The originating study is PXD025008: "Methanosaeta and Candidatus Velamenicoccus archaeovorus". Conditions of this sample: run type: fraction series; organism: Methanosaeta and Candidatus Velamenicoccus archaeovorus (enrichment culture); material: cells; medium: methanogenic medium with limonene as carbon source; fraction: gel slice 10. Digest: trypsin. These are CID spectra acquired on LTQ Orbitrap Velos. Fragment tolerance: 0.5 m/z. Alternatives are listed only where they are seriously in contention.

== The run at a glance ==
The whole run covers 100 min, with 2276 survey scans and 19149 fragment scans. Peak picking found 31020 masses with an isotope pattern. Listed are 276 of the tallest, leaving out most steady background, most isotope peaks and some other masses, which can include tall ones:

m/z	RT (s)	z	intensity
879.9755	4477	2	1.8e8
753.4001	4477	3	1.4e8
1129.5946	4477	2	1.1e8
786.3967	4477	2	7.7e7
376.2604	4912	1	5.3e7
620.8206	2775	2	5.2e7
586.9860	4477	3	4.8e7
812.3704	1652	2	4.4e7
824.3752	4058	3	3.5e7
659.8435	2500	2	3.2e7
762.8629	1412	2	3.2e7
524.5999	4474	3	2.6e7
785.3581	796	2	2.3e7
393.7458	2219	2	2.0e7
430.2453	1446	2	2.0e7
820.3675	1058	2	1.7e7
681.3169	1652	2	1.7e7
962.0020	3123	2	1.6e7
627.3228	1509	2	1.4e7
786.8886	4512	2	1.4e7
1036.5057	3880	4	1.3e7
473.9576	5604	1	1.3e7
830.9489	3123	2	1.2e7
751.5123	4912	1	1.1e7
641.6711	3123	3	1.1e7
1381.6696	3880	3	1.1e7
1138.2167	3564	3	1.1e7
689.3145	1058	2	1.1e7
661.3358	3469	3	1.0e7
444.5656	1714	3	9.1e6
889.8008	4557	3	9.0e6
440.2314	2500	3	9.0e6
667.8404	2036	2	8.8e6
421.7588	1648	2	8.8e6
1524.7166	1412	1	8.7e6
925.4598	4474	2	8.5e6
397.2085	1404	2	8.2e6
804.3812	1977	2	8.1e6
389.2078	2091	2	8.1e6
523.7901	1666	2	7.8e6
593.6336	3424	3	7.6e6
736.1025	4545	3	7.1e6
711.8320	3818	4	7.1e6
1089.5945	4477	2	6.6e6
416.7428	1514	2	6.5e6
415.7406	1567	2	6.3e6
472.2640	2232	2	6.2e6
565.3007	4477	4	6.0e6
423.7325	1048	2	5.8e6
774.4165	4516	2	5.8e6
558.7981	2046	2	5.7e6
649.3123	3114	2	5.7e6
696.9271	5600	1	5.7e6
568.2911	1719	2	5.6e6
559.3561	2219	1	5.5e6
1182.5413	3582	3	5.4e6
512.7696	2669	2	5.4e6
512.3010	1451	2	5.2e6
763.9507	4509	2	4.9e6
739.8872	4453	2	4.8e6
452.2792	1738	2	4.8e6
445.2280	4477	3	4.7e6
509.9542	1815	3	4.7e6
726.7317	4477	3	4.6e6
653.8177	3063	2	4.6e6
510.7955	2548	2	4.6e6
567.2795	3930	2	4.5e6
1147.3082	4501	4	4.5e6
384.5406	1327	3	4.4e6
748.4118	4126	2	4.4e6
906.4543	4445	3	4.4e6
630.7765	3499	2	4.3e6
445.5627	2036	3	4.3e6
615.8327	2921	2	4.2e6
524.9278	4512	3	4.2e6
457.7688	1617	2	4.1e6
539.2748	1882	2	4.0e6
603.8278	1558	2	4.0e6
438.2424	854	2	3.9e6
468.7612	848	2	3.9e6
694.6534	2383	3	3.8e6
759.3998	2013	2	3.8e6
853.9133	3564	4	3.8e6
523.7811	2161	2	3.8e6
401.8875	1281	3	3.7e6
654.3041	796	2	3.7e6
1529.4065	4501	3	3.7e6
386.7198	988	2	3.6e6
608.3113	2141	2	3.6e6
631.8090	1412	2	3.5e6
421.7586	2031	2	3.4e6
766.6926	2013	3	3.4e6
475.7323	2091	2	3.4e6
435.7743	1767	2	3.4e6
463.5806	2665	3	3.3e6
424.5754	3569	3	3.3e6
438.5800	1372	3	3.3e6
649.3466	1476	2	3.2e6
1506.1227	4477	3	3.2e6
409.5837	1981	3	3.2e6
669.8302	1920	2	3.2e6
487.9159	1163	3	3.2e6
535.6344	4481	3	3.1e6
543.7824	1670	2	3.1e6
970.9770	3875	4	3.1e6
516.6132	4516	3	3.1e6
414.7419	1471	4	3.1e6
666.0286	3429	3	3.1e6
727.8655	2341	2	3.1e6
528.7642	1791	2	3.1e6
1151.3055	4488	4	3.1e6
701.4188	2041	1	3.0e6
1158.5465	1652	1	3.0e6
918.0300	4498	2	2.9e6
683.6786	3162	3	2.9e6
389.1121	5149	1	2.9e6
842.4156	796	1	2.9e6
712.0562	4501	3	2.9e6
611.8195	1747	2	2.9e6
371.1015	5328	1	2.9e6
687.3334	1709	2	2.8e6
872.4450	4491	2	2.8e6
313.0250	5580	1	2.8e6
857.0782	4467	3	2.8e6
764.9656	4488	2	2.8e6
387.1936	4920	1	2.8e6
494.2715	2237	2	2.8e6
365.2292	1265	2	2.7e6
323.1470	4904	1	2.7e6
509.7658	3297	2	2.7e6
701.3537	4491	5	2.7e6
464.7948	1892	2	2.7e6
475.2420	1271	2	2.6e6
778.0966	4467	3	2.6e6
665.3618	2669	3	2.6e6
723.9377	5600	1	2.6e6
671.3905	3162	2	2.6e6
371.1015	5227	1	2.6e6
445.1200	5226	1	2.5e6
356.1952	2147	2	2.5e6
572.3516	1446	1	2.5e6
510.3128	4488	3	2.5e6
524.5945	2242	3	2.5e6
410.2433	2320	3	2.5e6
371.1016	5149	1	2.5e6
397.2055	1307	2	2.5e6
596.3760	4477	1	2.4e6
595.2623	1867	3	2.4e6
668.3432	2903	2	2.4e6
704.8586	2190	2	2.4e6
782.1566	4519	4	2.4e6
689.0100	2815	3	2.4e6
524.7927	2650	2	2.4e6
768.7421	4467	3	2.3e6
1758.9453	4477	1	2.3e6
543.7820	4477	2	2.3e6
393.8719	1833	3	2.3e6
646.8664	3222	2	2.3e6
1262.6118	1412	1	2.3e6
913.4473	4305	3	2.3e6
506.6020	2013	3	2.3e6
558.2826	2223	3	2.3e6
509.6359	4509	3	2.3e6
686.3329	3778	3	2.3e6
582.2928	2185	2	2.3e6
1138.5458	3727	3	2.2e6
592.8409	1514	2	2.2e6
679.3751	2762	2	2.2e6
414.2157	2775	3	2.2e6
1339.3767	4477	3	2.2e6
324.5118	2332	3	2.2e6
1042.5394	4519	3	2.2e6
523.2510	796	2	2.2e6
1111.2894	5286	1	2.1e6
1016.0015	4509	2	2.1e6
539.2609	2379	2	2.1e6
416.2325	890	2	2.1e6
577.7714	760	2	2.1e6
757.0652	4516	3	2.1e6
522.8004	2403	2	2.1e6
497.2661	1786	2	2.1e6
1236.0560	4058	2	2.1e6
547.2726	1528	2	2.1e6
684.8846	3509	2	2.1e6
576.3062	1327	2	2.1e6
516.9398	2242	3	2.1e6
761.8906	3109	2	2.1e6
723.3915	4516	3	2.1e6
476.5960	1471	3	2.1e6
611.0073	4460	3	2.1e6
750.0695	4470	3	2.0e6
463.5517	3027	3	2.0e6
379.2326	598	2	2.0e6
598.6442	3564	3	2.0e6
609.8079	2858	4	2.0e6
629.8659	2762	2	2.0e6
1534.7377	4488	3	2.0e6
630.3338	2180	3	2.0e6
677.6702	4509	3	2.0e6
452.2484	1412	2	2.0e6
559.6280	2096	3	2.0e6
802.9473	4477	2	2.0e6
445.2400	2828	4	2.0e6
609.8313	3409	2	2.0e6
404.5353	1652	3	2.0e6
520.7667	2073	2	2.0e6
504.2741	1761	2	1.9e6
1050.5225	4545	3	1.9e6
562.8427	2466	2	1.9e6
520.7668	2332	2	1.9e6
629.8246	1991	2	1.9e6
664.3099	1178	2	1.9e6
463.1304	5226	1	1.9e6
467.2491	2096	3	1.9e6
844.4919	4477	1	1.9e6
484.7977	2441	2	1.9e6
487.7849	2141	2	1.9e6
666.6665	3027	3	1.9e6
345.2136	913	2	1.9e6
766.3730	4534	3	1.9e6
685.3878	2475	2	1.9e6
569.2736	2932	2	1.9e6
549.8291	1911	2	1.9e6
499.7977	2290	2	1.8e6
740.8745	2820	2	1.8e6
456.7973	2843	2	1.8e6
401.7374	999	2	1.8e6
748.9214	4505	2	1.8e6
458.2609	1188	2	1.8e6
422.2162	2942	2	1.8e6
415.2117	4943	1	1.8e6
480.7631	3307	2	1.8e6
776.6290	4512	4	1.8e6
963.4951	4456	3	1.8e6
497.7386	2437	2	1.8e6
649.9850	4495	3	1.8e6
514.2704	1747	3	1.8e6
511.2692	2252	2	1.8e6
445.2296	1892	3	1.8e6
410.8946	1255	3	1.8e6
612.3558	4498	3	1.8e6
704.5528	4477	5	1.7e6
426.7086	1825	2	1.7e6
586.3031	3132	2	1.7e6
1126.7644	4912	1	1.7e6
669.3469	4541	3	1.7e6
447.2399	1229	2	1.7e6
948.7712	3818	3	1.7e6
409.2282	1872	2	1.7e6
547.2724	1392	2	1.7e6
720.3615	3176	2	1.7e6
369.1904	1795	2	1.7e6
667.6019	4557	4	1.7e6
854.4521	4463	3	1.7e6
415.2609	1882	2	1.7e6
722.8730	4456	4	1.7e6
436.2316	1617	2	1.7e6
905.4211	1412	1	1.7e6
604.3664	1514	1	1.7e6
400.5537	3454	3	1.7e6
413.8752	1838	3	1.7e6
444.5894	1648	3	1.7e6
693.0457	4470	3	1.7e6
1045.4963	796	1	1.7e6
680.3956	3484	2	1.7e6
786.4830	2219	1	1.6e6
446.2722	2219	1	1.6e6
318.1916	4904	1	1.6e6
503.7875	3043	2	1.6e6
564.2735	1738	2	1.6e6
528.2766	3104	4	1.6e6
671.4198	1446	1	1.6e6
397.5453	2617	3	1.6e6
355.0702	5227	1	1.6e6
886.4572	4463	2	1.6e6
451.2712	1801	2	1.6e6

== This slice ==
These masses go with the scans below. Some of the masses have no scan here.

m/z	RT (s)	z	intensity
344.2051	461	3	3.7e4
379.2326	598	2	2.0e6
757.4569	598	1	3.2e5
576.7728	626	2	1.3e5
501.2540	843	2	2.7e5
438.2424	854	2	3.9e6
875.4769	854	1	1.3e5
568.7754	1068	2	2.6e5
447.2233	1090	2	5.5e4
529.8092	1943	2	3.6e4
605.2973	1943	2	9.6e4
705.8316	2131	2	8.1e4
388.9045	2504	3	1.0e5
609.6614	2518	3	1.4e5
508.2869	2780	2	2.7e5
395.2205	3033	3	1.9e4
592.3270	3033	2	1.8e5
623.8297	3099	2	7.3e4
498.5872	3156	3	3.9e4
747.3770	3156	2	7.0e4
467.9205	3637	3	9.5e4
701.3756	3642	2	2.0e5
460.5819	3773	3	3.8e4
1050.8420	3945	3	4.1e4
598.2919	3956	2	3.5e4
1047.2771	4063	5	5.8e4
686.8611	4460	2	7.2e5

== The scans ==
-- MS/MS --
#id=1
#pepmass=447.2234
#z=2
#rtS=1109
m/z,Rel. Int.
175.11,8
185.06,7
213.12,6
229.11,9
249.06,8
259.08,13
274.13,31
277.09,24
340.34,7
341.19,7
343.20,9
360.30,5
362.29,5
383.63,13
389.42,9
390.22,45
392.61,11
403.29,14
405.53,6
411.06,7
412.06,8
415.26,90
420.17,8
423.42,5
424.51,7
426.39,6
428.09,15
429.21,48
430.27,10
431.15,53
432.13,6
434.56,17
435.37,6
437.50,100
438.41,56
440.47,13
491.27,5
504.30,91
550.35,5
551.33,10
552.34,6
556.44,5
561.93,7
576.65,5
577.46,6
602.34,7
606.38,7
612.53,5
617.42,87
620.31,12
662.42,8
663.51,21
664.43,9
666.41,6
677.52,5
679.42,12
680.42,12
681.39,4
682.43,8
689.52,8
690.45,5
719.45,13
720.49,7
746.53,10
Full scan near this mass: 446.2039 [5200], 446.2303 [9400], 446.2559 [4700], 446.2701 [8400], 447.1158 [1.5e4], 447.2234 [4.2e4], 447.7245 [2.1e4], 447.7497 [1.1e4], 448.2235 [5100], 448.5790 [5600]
Putative peptide: M[+15.9949]EITEVR
Confidence: 0.99
Interpreted peaks:
175.11 y1
249.06 a2
259.08 b2-18
274.13 y2
277.09 b2
362.29 a3
390.22 b3
403.29 y3
491.27 b4
504.30 y4
602.34 b5-18
617.42 y5
620.31 b5
719.45 b6
720.49 b6 isotope
746.53 y6

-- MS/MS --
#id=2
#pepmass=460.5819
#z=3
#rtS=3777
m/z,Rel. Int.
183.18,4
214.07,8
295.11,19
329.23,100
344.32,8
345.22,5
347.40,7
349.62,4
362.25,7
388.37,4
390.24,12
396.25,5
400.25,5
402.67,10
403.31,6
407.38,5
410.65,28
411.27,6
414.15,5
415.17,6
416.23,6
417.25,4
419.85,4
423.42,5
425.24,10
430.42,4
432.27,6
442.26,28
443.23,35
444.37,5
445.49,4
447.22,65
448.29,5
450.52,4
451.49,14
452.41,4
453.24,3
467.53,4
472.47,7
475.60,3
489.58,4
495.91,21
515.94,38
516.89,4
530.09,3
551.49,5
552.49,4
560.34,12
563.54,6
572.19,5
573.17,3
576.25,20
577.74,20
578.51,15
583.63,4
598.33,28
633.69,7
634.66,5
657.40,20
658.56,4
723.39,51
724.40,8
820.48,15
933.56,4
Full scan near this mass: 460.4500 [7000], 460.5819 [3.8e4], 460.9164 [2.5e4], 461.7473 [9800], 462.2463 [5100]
Putative peptide: LAYDLFPIGGGTR
Confidence: 0.99
Interpreted peaks:
329.23 y7^2+
362.25 b6^2+
390.24 y4
402.67 y8^2+
410.65 b7^2+
447.22 y5
448.29 y5 isotope
495.91 b9^2+
560.34 y6
576.25 b5
598.33 y11^2+
657.40 y7
658.56 y7 isotope
723.39 b6
724.40 b6 isotope
820.48 b7
933.56 b8

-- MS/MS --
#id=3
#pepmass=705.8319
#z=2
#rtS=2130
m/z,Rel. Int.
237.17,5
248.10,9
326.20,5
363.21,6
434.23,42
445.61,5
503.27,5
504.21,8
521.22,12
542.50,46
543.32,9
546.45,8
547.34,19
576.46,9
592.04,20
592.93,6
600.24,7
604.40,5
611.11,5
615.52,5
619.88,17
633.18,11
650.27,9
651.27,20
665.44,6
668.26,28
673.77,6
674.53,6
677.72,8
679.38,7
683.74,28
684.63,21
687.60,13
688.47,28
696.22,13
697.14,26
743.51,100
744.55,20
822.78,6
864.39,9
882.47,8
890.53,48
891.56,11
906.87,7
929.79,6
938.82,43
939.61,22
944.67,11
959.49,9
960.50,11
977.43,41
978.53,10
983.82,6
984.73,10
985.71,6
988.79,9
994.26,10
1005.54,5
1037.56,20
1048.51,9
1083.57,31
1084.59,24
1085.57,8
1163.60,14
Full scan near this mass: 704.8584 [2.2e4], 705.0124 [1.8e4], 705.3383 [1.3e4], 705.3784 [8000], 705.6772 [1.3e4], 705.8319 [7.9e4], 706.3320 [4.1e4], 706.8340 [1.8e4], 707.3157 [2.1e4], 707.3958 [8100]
Putative peptide: GDSNFM[+15.9949]PVIADTK
Confidence: 0.99
Interpreted peaks:
248.10 y2
363.21 y3
434.23 y4
503.27 b5-18
504.21 b5-17
521.22 b5
547.34 y5
576.46 y10^2+
619.88 y11^2+
650.27 b6-18
651.27 b6-17
668.26 b6
697.14 parent-18^2+
743.51 y7
744.55 y7 isotope
864.39 b8
890.53 y8
891.56 y8 isotope
959.49 b9-18
960.50 b9-17
977.43 b9
978.53 b9 isotope
1037.56 y9
1048.51 b10
1163.60 b11

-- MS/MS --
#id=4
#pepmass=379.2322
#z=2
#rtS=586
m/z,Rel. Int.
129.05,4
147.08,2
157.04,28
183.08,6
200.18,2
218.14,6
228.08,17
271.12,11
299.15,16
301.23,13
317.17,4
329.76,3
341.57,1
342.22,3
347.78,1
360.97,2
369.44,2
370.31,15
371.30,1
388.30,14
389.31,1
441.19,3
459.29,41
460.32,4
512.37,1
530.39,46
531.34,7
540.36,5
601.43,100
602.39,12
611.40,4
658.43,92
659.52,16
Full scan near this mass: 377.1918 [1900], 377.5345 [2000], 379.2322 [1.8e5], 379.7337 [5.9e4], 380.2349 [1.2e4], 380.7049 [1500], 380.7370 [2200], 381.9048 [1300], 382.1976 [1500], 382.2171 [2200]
Putative peptide: VGAAAAVAK
Confidence: 0.99
Interpreted peaks:
157.04 b2
218.14 y2
228.08 b3
299.15 b4
301.23 y7^2+
317.17 y3
329.76 y8^2+
342.22 a5
388.30 y4
389.31 y4 isotope
441.19 b6
459.29 y5
460.32 y5 isotope
530.39 y6
531.34 y6 isotope
540.36 b7
601.43 y7
602.39 y7 isotope
611.40 b8
658.43 y8
659.52 y8 isotope

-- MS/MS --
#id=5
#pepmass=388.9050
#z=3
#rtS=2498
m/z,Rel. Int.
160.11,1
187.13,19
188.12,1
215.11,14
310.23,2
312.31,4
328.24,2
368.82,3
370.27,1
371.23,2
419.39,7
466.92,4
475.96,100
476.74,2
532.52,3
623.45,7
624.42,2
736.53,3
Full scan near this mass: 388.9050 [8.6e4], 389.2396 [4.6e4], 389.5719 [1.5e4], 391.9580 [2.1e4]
Putative peptide: TLITLPEHLK
Confidence: 0.99
Interpreted peaks:
187.13 a2
215.11 b2
312.31 y5^2+
328.24 b3
368.82 y6^2+
419.39 y7^2+
466.92 y8-18^2+
475.96 y8^2+
532.52 y9^2+
623.45 y5
624.42 y5 isotope
736.53 y6

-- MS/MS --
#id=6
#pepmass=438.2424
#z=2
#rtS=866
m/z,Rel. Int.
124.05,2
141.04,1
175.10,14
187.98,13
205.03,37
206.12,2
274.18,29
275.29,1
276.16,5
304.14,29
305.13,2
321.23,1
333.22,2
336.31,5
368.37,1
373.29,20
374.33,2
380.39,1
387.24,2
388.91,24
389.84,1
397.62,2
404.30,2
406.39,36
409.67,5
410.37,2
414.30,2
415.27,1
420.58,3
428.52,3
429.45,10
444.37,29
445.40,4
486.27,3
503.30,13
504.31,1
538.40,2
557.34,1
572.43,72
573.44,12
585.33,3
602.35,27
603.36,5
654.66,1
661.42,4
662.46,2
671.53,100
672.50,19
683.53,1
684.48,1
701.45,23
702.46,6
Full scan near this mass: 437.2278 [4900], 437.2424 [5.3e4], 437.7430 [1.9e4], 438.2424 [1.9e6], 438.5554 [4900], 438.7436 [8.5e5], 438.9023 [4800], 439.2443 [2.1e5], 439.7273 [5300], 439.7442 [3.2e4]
Putative peptide: GM[+15.9949]VQAVVR
Confidence: 0.99
Interpreted peaks:
175.10 y1
205.03 b2
274.18 y2
276.16 a3
304.14 b3
336.31 y6^2+
373.29 y3
374.33 y3 isotope
429.45 parent-18^2+
444.37 y4
445.40 y4 isotope
486.27 b5-17
503.30 b5
504.31 b5 isotope
572.43 y5
573.44 y5 isotope
585.33 b6-17
602.35 b6
603.36 b6 isotope
671.53 y6
672.50 y6 isotope
701.45 b7
702.46 b7 isotope

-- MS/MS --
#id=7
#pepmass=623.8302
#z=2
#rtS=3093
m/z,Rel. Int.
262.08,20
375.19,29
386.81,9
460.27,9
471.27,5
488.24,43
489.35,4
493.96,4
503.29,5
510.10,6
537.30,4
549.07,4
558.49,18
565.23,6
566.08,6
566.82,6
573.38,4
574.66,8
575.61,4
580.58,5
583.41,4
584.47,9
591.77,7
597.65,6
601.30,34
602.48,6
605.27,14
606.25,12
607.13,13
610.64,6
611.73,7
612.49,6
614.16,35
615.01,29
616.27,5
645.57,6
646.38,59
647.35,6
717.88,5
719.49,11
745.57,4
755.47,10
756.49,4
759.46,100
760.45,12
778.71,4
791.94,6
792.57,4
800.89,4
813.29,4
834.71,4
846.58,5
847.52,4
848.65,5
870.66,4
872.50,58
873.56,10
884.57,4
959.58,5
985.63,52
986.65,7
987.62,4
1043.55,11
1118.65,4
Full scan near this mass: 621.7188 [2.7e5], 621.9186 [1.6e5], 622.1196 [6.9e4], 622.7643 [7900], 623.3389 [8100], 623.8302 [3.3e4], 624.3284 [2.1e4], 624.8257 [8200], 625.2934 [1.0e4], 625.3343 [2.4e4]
Putative peptide: NM[+15.9949]LILPDMVGK
Confidence: 0.99
Interpreted peaks:
262.08 b2
375.19 b3
460.27 a4
471.27 b4-17
488.24 b4
489.35 b4 isotope
566.82 y10^2+
573.38 a5
583.41 b5-18
584.47 b5-17
601.30 b5
602.48 b5 isotope
646.38 y6
647.35 y6 isotope
759.46 y7
760.45 y7 isotope
872.50 y8
873.56 y8 isotope
985.63 y9
986.65 y9 isotope
1043.55 b9

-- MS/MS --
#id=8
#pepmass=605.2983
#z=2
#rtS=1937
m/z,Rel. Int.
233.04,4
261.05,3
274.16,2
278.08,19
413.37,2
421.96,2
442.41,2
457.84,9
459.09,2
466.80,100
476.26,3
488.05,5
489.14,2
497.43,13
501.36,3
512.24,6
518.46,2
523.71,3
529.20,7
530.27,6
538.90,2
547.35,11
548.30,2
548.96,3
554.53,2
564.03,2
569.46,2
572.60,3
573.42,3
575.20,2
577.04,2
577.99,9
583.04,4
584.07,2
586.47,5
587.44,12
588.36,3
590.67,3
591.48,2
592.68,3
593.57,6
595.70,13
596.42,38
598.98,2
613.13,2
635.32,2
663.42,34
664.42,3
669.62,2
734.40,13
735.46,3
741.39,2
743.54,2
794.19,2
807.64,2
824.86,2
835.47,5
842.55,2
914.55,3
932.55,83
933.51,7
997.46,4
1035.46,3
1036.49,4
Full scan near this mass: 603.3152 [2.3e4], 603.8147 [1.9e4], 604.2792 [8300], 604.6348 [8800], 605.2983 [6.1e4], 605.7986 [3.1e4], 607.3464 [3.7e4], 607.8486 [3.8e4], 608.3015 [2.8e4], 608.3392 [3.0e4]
Putative peptide: YNPTAPYEVR
Confidence: 0.99
Interpreted peaks:
261.05 b2-17
278.08 b2
457.84 y8-18^2+
466.80 y8^2+
476.26 b4
529.20 b5-18
547.35 b5
596.42 parent-18^2+
663.42 y5
664.42 y5 isotope
734.40 y6
735.46 y6 isotope
835.47 y7
914.55 y8-18
932.55 y8
933.51 y8 isotope
1035.46 b9

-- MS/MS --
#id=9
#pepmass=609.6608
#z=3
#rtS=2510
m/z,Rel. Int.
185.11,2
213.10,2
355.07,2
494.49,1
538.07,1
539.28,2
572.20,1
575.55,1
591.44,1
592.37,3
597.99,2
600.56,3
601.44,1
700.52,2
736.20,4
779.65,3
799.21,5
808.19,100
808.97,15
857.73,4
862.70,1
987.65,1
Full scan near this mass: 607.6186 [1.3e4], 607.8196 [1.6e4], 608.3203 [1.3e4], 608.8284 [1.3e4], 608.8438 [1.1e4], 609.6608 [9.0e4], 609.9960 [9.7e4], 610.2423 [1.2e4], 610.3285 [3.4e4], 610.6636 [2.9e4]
Putative peptide: LVGSADGVIVLENNDRR
Confidence: 0.90
Interpreted peaks:
213.10 b2
600.56 b7
601.44 b7 isotope
736.20 y13^2+
779.65 y14^2+
808.19 y15^2+
857.73 y16^2+

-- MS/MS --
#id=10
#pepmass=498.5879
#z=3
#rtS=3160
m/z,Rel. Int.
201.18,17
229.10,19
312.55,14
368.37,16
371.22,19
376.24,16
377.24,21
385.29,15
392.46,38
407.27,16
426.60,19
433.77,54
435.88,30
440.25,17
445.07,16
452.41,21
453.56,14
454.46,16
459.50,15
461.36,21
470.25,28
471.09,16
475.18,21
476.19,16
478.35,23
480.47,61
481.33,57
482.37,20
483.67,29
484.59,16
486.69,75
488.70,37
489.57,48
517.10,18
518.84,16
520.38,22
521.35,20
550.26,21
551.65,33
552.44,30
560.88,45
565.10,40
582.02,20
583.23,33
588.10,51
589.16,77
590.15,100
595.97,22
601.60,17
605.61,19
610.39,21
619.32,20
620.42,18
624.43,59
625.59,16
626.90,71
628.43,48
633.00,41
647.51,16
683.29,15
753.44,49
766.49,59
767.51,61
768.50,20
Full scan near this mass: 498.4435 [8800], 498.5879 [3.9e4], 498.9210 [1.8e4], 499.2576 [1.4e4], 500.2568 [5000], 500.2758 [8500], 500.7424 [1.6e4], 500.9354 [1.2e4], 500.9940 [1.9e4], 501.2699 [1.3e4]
Putative peptide: EAGAEGIIEYSLNK
Confidence: 0.99
Interpreted peaks:
201.18 b2
371.22 b8^2+
433.77 y7^2+
435.88 b9^2+
440.25 b5-18
461.36 y4
518.84 y9^2+
560.88 b11^2+
583.23 y10^2+
624.43 y5
625.59 y5 isotope
628.43 b7
647.51 y12^2+
753.44 y6

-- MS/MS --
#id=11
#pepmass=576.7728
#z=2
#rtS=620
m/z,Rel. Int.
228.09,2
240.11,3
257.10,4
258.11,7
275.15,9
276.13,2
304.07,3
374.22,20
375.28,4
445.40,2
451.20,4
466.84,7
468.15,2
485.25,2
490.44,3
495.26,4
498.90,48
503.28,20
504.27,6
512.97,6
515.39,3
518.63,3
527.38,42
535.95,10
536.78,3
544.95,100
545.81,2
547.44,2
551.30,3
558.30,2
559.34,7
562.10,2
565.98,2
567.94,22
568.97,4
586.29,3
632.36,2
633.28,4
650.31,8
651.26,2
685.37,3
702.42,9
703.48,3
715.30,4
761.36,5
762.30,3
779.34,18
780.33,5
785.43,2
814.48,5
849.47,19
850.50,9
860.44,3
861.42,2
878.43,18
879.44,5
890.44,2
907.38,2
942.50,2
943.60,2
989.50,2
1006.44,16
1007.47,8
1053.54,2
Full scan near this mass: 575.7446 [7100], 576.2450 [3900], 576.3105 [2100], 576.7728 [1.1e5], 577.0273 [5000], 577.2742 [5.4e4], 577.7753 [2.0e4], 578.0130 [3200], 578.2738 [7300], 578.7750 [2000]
Putative peptide: VGM[+15.9949]M[+15.9949]QAEVQK
Confidence: 0.99
Interpreted peaks:
257.10 y2-18
258.11 y2-17
275.15 y2
304.07 b3
374.22 y3
375.28 y3 isotope
451.20 b4
485.25 y4-18
498.90 y8^2+
503.28 y4
504.27 y4 isotope
527.38 y9^2+
551.30 a5
567.94 parent-18^2+
632.36 b6-18
633.28 b6-17
650.31 b6
651.26 b6 isotope
685.37 y6-17
702.42 y6
703.48 y6 isotope
761.36 b7-18
779.34 b7
780.33 b7 isotope
849.47 y7
850.50 y7 isotope
860.44 b8-18
878.43 b8
879.44 b8 isotope
989.50 b9-17
1006.44 b9
1007.47 b9 isotope
1053.54 y9

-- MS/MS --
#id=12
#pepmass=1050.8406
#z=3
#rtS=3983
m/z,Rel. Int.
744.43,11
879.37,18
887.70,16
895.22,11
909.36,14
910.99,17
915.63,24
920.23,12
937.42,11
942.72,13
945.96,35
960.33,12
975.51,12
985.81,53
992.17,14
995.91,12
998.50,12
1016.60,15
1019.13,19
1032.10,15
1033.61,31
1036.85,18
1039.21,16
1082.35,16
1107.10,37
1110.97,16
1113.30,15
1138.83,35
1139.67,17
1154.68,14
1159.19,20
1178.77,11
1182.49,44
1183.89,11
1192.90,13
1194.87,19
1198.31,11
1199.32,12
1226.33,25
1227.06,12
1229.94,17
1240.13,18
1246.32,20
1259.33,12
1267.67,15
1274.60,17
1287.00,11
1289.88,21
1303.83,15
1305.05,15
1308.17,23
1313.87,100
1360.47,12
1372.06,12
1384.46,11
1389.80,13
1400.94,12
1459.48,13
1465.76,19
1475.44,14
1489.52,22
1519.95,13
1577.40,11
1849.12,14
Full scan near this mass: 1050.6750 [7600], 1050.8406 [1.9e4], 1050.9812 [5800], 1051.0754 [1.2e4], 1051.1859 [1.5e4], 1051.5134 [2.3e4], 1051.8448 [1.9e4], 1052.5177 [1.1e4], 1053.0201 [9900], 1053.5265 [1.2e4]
Putative peptide: unassigned

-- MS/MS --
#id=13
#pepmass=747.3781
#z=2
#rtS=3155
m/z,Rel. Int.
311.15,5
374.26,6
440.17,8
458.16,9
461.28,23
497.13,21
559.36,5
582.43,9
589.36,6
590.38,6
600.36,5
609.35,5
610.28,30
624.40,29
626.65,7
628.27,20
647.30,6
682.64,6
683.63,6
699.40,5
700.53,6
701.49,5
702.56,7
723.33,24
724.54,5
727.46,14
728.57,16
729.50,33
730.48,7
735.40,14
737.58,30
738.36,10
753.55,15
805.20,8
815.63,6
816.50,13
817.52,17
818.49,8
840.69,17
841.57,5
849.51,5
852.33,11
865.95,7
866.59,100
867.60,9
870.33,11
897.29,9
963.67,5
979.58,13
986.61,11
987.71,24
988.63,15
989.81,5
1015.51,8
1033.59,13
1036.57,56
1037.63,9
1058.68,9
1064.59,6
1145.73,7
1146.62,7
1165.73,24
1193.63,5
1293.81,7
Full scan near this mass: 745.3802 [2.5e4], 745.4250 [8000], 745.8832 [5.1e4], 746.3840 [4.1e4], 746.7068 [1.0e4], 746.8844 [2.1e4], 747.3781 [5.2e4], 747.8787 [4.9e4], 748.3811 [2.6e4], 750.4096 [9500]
The same neutral mass as scan 10, at another charge and at about the same time. Recurring here: scan 10's b7, y4, y5, y6 and y12^2+.
Putative peptide: EAGAEGIIEYSLNK
Confidence: 0.99
Interpreted peaks:
311.15 b4-18
374.26 y3
440.17 b5-18
458.16 b5
461.28 y4
497.13 b6-18
600.36 a7
610.28 b7-18
624.40 y5
628.27 b7
647.30 y12^2+
723.33 b8-18
735.40 y6-18
753.55 y6
849.51 y7-17
852.33 b9-18
866.59 y7
867.60 y7 isotope
870.33 b9
979.58 y8
1015.51 b10-18
1033.59 b10
1036.57 y9
1037.63 y9 isotope
1165.73 y10
1293.81 y12

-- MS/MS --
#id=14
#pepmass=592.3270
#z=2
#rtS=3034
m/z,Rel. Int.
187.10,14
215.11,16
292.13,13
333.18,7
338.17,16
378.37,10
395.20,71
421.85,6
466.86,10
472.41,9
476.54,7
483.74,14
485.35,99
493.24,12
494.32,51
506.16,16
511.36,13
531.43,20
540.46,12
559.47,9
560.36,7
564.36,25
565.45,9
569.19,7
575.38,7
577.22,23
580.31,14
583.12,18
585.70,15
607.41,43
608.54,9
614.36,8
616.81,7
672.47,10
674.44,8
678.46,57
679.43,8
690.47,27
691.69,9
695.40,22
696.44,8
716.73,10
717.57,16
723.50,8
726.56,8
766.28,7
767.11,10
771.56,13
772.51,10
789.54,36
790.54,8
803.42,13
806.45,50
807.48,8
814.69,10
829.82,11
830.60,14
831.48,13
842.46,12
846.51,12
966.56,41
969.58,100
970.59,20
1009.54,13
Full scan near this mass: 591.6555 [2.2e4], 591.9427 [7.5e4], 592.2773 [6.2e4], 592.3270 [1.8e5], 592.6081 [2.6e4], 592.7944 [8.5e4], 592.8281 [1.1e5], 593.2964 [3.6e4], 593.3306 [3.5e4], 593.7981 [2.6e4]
Putative peptide: TLYQAIVGYR
Confidence: 0.99
Interpreted peaks:
187.10 a2
215.11 b2
338.17 y2
378.37 b3
395.20 y3
485.35 y8^2+
494.32 y4
506.16 b4
577.22 b5
607.41 y5
608.54 y5 isotope
672.47 b6-18
678.46 y6
679.43 y6 isotope
690.47 b6
771.56 b7-18
789.54 b7
790.54 b7 isotope
806.45 y7
807.48 y7 isotope
846.51 b8
969.58 y8
970.59 y8 isotope
1009.54 b9

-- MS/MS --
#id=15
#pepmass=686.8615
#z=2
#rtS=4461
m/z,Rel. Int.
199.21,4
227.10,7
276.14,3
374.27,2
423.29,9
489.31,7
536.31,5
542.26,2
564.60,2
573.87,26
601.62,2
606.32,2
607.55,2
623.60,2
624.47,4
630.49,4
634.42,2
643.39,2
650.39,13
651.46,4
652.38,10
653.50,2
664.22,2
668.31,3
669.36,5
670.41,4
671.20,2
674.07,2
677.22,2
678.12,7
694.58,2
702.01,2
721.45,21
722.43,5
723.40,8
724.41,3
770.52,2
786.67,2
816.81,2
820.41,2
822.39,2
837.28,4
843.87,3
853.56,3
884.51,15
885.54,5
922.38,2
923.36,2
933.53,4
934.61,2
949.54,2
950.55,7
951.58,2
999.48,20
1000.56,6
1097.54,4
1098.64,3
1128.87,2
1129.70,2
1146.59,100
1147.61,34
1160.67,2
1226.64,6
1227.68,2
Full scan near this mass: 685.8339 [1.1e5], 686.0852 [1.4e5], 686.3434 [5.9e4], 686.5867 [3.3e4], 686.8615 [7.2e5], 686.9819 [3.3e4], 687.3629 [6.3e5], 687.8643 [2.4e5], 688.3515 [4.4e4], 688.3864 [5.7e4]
Putative peptide: LIFDYANLFEK
Confidence: 0.99
Interpreted peaks:
199.21 a2
227.10 b2
276.14 y2
374.27 b3
423.29 y3
489.31 b4
536.31 y4
573.87 y9^2+
624.47 a5
630.49 y10^2+
650.39 y5
651.46 y5 isotope
652.38 b5
653.50 b5 isotope
721.45 y6
722.43 y6 isotope
723.40 b6
724.41 b6 isotope
820.41 b7-17
884.51 y7
885.54 y7 isotope
933.53 b8-17
934.61 b8-17 isotope
950.55 b8
951.58 b8 isotope
999.48 y8
1000.56 y8 isotope
1097.54 b9
1098.64 b9 isotope
1146.59 y9
1147.61 y9 isotope
1226.64 b10
1227.68 b10 isotope

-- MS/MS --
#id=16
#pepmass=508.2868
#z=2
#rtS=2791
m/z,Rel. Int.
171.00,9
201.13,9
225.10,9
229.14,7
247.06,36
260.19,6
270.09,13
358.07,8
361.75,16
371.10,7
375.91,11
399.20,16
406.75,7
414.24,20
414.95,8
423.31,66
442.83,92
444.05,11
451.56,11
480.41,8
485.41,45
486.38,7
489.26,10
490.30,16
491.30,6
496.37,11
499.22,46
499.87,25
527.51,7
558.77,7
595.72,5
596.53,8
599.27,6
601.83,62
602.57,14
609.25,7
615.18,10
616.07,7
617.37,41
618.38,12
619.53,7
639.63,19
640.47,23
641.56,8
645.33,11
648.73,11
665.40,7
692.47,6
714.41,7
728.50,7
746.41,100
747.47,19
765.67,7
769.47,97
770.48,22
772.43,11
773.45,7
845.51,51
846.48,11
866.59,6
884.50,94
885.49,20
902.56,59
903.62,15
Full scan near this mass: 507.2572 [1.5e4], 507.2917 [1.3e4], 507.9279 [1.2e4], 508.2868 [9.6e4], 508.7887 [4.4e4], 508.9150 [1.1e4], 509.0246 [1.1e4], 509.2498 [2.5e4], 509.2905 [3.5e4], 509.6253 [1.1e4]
Putative peptide: LGVEKLEDI
Confidence: 0.99
Interpreted peaks:
171.00 b2
229.14 y2-18
247.06 y2
270.09 b3
399.20 b4
423.31 y7^2+
442.83 b8^2+ or y8-18^2+
489.26 y4
499.22 parent-18^2+
599.27 y5-18
617.37 y5
618.38 y5 isotope
640.47 b6
641.56 b6 isotope
728.50 y6-18
746.41 y6
747.47 y6 isotope
769.47 b7
770.48 b7 isotope
845.51 y7
846.48 y7 isotope
866.59 b8-18
884.50 b8
902.56 y8
903.62 y8 isotope

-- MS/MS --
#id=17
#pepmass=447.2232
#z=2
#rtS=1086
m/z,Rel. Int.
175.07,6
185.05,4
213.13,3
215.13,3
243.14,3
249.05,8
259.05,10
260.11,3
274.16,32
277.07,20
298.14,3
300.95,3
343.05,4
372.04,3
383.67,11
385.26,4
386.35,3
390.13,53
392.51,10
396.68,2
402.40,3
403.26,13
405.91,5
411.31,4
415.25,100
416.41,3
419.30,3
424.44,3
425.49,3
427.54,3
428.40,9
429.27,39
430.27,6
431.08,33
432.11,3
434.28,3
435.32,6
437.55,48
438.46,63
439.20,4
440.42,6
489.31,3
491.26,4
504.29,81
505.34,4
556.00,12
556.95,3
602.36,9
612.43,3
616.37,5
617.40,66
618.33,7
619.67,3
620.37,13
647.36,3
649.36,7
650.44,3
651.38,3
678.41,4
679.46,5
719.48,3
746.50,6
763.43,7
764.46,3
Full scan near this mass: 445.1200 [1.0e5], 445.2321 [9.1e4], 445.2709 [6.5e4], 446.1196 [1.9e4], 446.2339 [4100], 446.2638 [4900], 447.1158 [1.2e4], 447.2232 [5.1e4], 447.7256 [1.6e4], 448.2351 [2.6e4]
Same precursor as scan 1 and at about the same time. Recurring here: that scan's b5, b6, y1, y2, y3, y4, y5 and y6.
Putative peptide: M[+15.9949]EITEVR
Confidence: 0.99
Interpreted peaks:
175.07 y1
249.05 a2
259.05 b2-18
274.16 y2
277.07 b2
385.26 y3-18
390.13 b3
403.26 y3
438.46 parent-18^2+
491.26 b4
504.29 y4
505.34 y4 isotope
602.36 b5-18
617.40 y5
618.33 y5 isotope
620.37 b5
719.48 b6
746.50 y6

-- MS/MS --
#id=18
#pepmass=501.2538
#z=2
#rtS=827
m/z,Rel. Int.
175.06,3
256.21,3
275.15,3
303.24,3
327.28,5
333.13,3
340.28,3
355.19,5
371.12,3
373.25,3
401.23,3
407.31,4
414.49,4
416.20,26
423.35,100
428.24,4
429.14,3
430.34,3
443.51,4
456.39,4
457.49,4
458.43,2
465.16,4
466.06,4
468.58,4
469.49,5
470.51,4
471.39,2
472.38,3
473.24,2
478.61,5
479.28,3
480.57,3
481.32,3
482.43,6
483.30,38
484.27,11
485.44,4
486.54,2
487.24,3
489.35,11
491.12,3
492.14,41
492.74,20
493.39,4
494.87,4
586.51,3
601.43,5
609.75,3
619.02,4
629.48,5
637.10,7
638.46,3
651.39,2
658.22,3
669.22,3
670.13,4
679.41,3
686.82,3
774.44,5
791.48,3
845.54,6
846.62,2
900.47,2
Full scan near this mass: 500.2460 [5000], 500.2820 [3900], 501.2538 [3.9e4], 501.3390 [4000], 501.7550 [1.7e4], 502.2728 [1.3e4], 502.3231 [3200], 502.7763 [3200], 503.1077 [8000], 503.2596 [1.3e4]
Putative peptide: no confident match

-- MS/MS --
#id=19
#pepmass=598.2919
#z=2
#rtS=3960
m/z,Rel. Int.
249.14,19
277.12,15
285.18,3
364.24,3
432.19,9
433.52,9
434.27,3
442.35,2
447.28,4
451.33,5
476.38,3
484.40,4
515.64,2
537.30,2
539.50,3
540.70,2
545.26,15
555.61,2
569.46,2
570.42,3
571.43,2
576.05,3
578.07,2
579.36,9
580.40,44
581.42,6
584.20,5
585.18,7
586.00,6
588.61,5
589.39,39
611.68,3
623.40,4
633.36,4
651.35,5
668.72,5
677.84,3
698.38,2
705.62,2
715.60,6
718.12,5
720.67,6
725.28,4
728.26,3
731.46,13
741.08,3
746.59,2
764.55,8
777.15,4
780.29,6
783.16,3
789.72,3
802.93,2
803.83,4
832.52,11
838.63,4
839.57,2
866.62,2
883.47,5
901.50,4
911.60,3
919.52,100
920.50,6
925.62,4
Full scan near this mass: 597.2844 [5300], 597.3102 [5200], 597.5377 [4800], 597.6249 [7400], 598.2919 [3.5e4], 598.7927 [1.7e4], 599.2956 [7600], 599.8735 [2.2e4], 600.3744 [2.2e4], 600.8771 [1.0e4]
Putative peptide: YLSTWLFHE
Confidence: 0.99
Interpreted peaks:
249.14 a2
277.12 b2
285.18 y2
364.24 b3
432.19 y3
447.28 b4-18
545.26 y4
589.39 parent-18^2+
633.36 b5-18
651.35 b5
731.46 y5
764.55 b6
832.52 y6
901.50 y7-18
911.60 b7
919.52 y7
920.50 y7 isotope

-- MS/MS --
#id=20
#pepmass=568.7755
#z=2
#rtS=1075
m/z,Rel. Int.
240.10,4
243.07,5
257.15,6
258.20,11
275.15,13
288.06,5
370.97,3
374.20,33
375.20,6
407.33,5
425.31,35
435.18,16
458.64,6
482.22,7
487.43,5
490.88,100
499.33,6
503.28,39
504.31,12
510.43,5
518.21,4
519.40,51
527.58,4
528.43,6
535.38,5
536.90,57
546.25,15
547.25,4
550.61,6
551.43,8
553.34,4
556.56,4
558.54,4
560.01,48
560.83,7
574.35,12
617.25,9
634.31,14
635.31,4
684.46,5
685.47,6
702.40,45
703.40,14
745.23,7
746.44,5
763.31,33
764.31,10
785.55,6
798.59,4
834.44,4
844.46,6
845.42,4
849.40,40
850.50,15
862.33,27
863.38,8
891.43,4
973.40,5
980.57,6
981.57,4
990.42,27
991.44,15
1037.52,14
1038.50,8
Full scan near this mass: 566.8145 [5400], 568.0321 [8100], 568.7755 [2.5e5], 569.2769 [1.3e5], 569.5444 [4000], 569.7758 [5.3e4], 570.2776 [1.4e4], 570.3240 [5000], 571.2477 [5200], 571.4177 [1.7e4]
Against scan 11, the neutral mass is about 15.99 Da lighter. Shared peaks include scan 11's y2, y3, y4, y6 and y7. Moved by the same mass: that scan's b3 to 288.06, b4 to 435.18, b6 to 634.31, b7 to 763.31, b8 to 862.33.
Putative peptide: VGMM[+15.9949]QAEVQK
Confidence: 0.99
Interpreted peaks:
257.15 y2-18
258.20 y2-17
275.15 y2
288.06 b3
374.20 y3
375.20 y3 isotope
425.31 y7^2+
435.18 b4
490.88 y8^2+
503.28 y4
504.31 y4 isotope
519.40 y9^2+
546.25 b5-17
547.25 b5-17 isotope
560.01 parent-18^2+
574.35 y5
617.25 b6-17
634.31 b6
635.31 b6 isotope
702.40 y6
703.40 y6 isotope
745.23 b7-18
763.31 b7
764.31 b7 isotope
844.46 b8-18
849.40 y7
850.50 y7 isotope
862.33 b8
863.38 b8 isotope
973.40 b9-17
980.57 y8
981.57 y8 isotope
990.42 b9
991.44 b9 isotope
1037.52 y9
1038.50 y9 isotope

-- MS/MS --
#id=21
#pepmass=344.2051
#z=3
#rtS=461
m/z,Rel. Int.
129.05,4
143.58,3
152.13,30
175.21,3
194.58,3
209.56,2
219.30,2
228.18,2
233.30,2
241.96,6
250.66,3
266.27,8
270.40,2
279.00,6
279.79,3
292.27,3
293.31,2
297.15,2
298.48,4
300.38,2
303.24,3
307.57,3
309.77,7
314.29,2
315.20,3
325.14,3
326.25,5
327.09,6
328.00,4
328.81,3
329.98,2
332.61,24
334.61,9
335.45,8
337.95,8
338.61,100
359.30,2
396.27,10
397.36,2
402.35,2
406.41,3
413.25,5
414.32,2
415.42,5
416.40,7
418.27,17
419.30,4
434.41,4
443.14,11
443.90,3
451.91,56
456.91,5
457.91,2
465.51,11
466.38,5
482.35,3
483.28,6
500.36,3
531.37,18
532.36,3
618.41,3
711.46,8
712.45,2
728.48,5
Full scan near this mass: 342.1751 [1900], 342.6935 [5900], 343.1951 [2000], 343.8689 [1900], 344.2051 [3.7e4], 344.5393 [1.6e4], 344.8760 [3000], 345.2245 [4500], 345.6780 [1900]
Putative peptide: KANVSLDRK
Confidence: 0.99
Interpreted peaks:
152.13 y2^2+
266.27 y4^2+
303.24 y2
309.77 y5^2+
314.29 b3
338.61 parent-18^3+
359.30 y6^2+
396.27 b4-17
397.36 b4-17 isotope
413.25 b4
414.32 b4 isotope
416.40 y7^2+
418.27 y3
419.30 y3 isotope
443.14 b8^2+ or y8-18^2+
451.91 y8^2+
500.36 b5
531.37 y4
532.36 y4 isotope
618.41 y5
728.48 b7

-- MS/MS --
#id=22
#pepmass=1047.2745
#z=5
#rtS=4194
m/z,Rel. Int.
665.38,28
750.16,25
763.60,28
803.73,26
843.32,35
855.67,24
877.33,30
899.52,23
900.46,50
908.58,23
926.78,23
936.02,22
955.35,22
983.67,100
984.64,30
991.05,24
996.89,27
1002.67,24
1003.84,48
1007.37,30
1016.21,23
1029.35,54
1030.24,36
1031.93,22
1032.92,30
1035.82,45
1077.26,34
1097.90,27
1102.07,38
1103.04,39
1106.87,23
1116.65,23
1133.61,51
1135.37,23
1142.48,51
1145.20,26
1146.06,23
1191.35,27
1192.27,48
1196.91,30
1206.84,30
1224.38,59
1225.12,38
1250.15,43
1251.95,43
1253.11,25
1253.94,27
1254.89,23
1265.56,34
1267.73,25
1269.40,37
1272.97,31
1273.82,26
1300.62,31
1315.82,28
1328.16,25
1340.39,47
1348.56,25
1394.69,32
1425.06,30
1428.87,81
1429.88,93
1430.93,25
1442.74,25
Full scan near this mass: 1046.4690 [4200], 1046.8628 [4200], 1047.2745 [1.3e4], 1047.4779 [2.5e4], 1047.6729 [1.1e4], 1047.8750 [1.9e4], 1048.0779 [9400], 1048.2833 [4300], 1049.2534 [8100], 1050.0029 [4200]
Putative peptide: unassigned

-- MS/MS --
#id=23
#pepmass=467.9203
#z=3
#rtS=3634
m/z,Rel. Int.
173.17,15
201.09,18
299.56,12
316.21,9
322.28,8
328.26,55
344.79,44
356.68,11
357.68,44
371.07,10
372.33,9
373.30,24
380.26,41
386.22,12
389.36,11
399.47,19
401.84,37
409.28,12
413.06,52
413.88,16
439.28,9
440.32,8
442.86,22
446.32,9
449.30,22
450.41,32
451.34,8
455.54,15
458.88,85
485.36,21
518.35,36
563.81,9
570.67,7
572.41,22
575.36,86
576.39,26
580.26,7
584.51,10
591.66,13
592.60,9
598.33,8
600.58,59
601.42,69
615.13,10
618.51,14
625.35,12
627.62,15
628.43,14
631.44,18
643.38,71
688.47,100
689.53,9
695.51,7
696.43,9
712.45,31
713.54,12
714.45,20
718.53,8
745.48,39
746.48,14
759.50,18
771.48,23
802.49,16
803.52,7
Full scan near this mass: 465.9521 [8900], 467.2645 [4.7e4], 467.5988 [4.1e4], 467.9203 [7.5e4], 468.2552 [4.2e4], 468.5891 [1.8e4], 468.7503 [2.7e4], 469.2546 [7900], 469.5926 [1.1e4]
Putative peptide: SLLEEAAGLEIEK
Confidence: 0.99
Interpreted peaks:
173.17 a2
316.21 y5^2+
322.28 b6^2+
344.79 y6^2+
357.68 b7^2+
372.33 y3-17
380.26 y7^2+
386.22 b8^2+
389.36 y3
442.86 b9^2+
518.35 y4
563.81 b11^2+
572.41 b5
601.42 y11^2+
625.35 b6-18
631.44 y5
643.38 b6
688.47 y6
689.53 y6 isotope
696.43 b7-18
714.45 b7
759.50 y7
771.48 b8

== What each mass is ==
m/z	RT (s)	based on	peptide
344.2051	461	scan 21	KANVSLDRK
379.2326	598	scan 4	VGAAAAVAK
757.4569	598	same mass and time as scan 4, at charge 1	VGAAAAVAK
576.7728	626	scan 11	VGM[+15.9949]M[+15.9949]QAEVQK
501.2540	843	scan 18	unlabelled
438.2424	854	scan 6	GM[+15.9949]VQAVVR
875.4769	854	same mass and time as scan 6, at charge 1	GM[+15.9949]VQAVVR
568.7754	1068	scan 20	VGMM[+15.9949]QAEVQK
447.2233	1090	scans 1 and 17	M[+15.9949]EITEVR
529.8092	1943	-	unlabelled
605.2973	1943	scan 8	YNPTAPYEVR
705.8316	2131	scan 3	GDSNFM[+15.9949]PVIADTK
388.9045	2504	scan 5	TLITLPEHLK
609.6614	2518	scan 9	LVGSADGVIVLENNDRR
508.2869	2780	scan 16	LGVEKLEDI
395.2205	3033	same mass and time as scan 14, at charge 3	TLYQAIVGYR
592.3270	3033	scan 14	TLYQAIVGYR
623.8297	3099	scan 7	NM[+15.9949]LILPDMVGK
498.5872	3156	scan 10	EAGAEGIIEYSLNK
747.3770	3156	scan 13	EAGAEGIIEYSLNK
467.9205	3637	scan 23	SLLEEAAGLEIEK
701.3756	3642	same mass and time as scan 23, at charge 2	SLLEEAAGLEIEK
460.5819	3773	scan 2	LAYDLFPIGGGTR
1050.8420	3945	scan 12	unlabelled
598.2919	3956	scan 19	YLSTWLFHE
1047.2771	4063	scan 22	unlabelled
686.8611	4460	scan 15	LIFDYANLFEK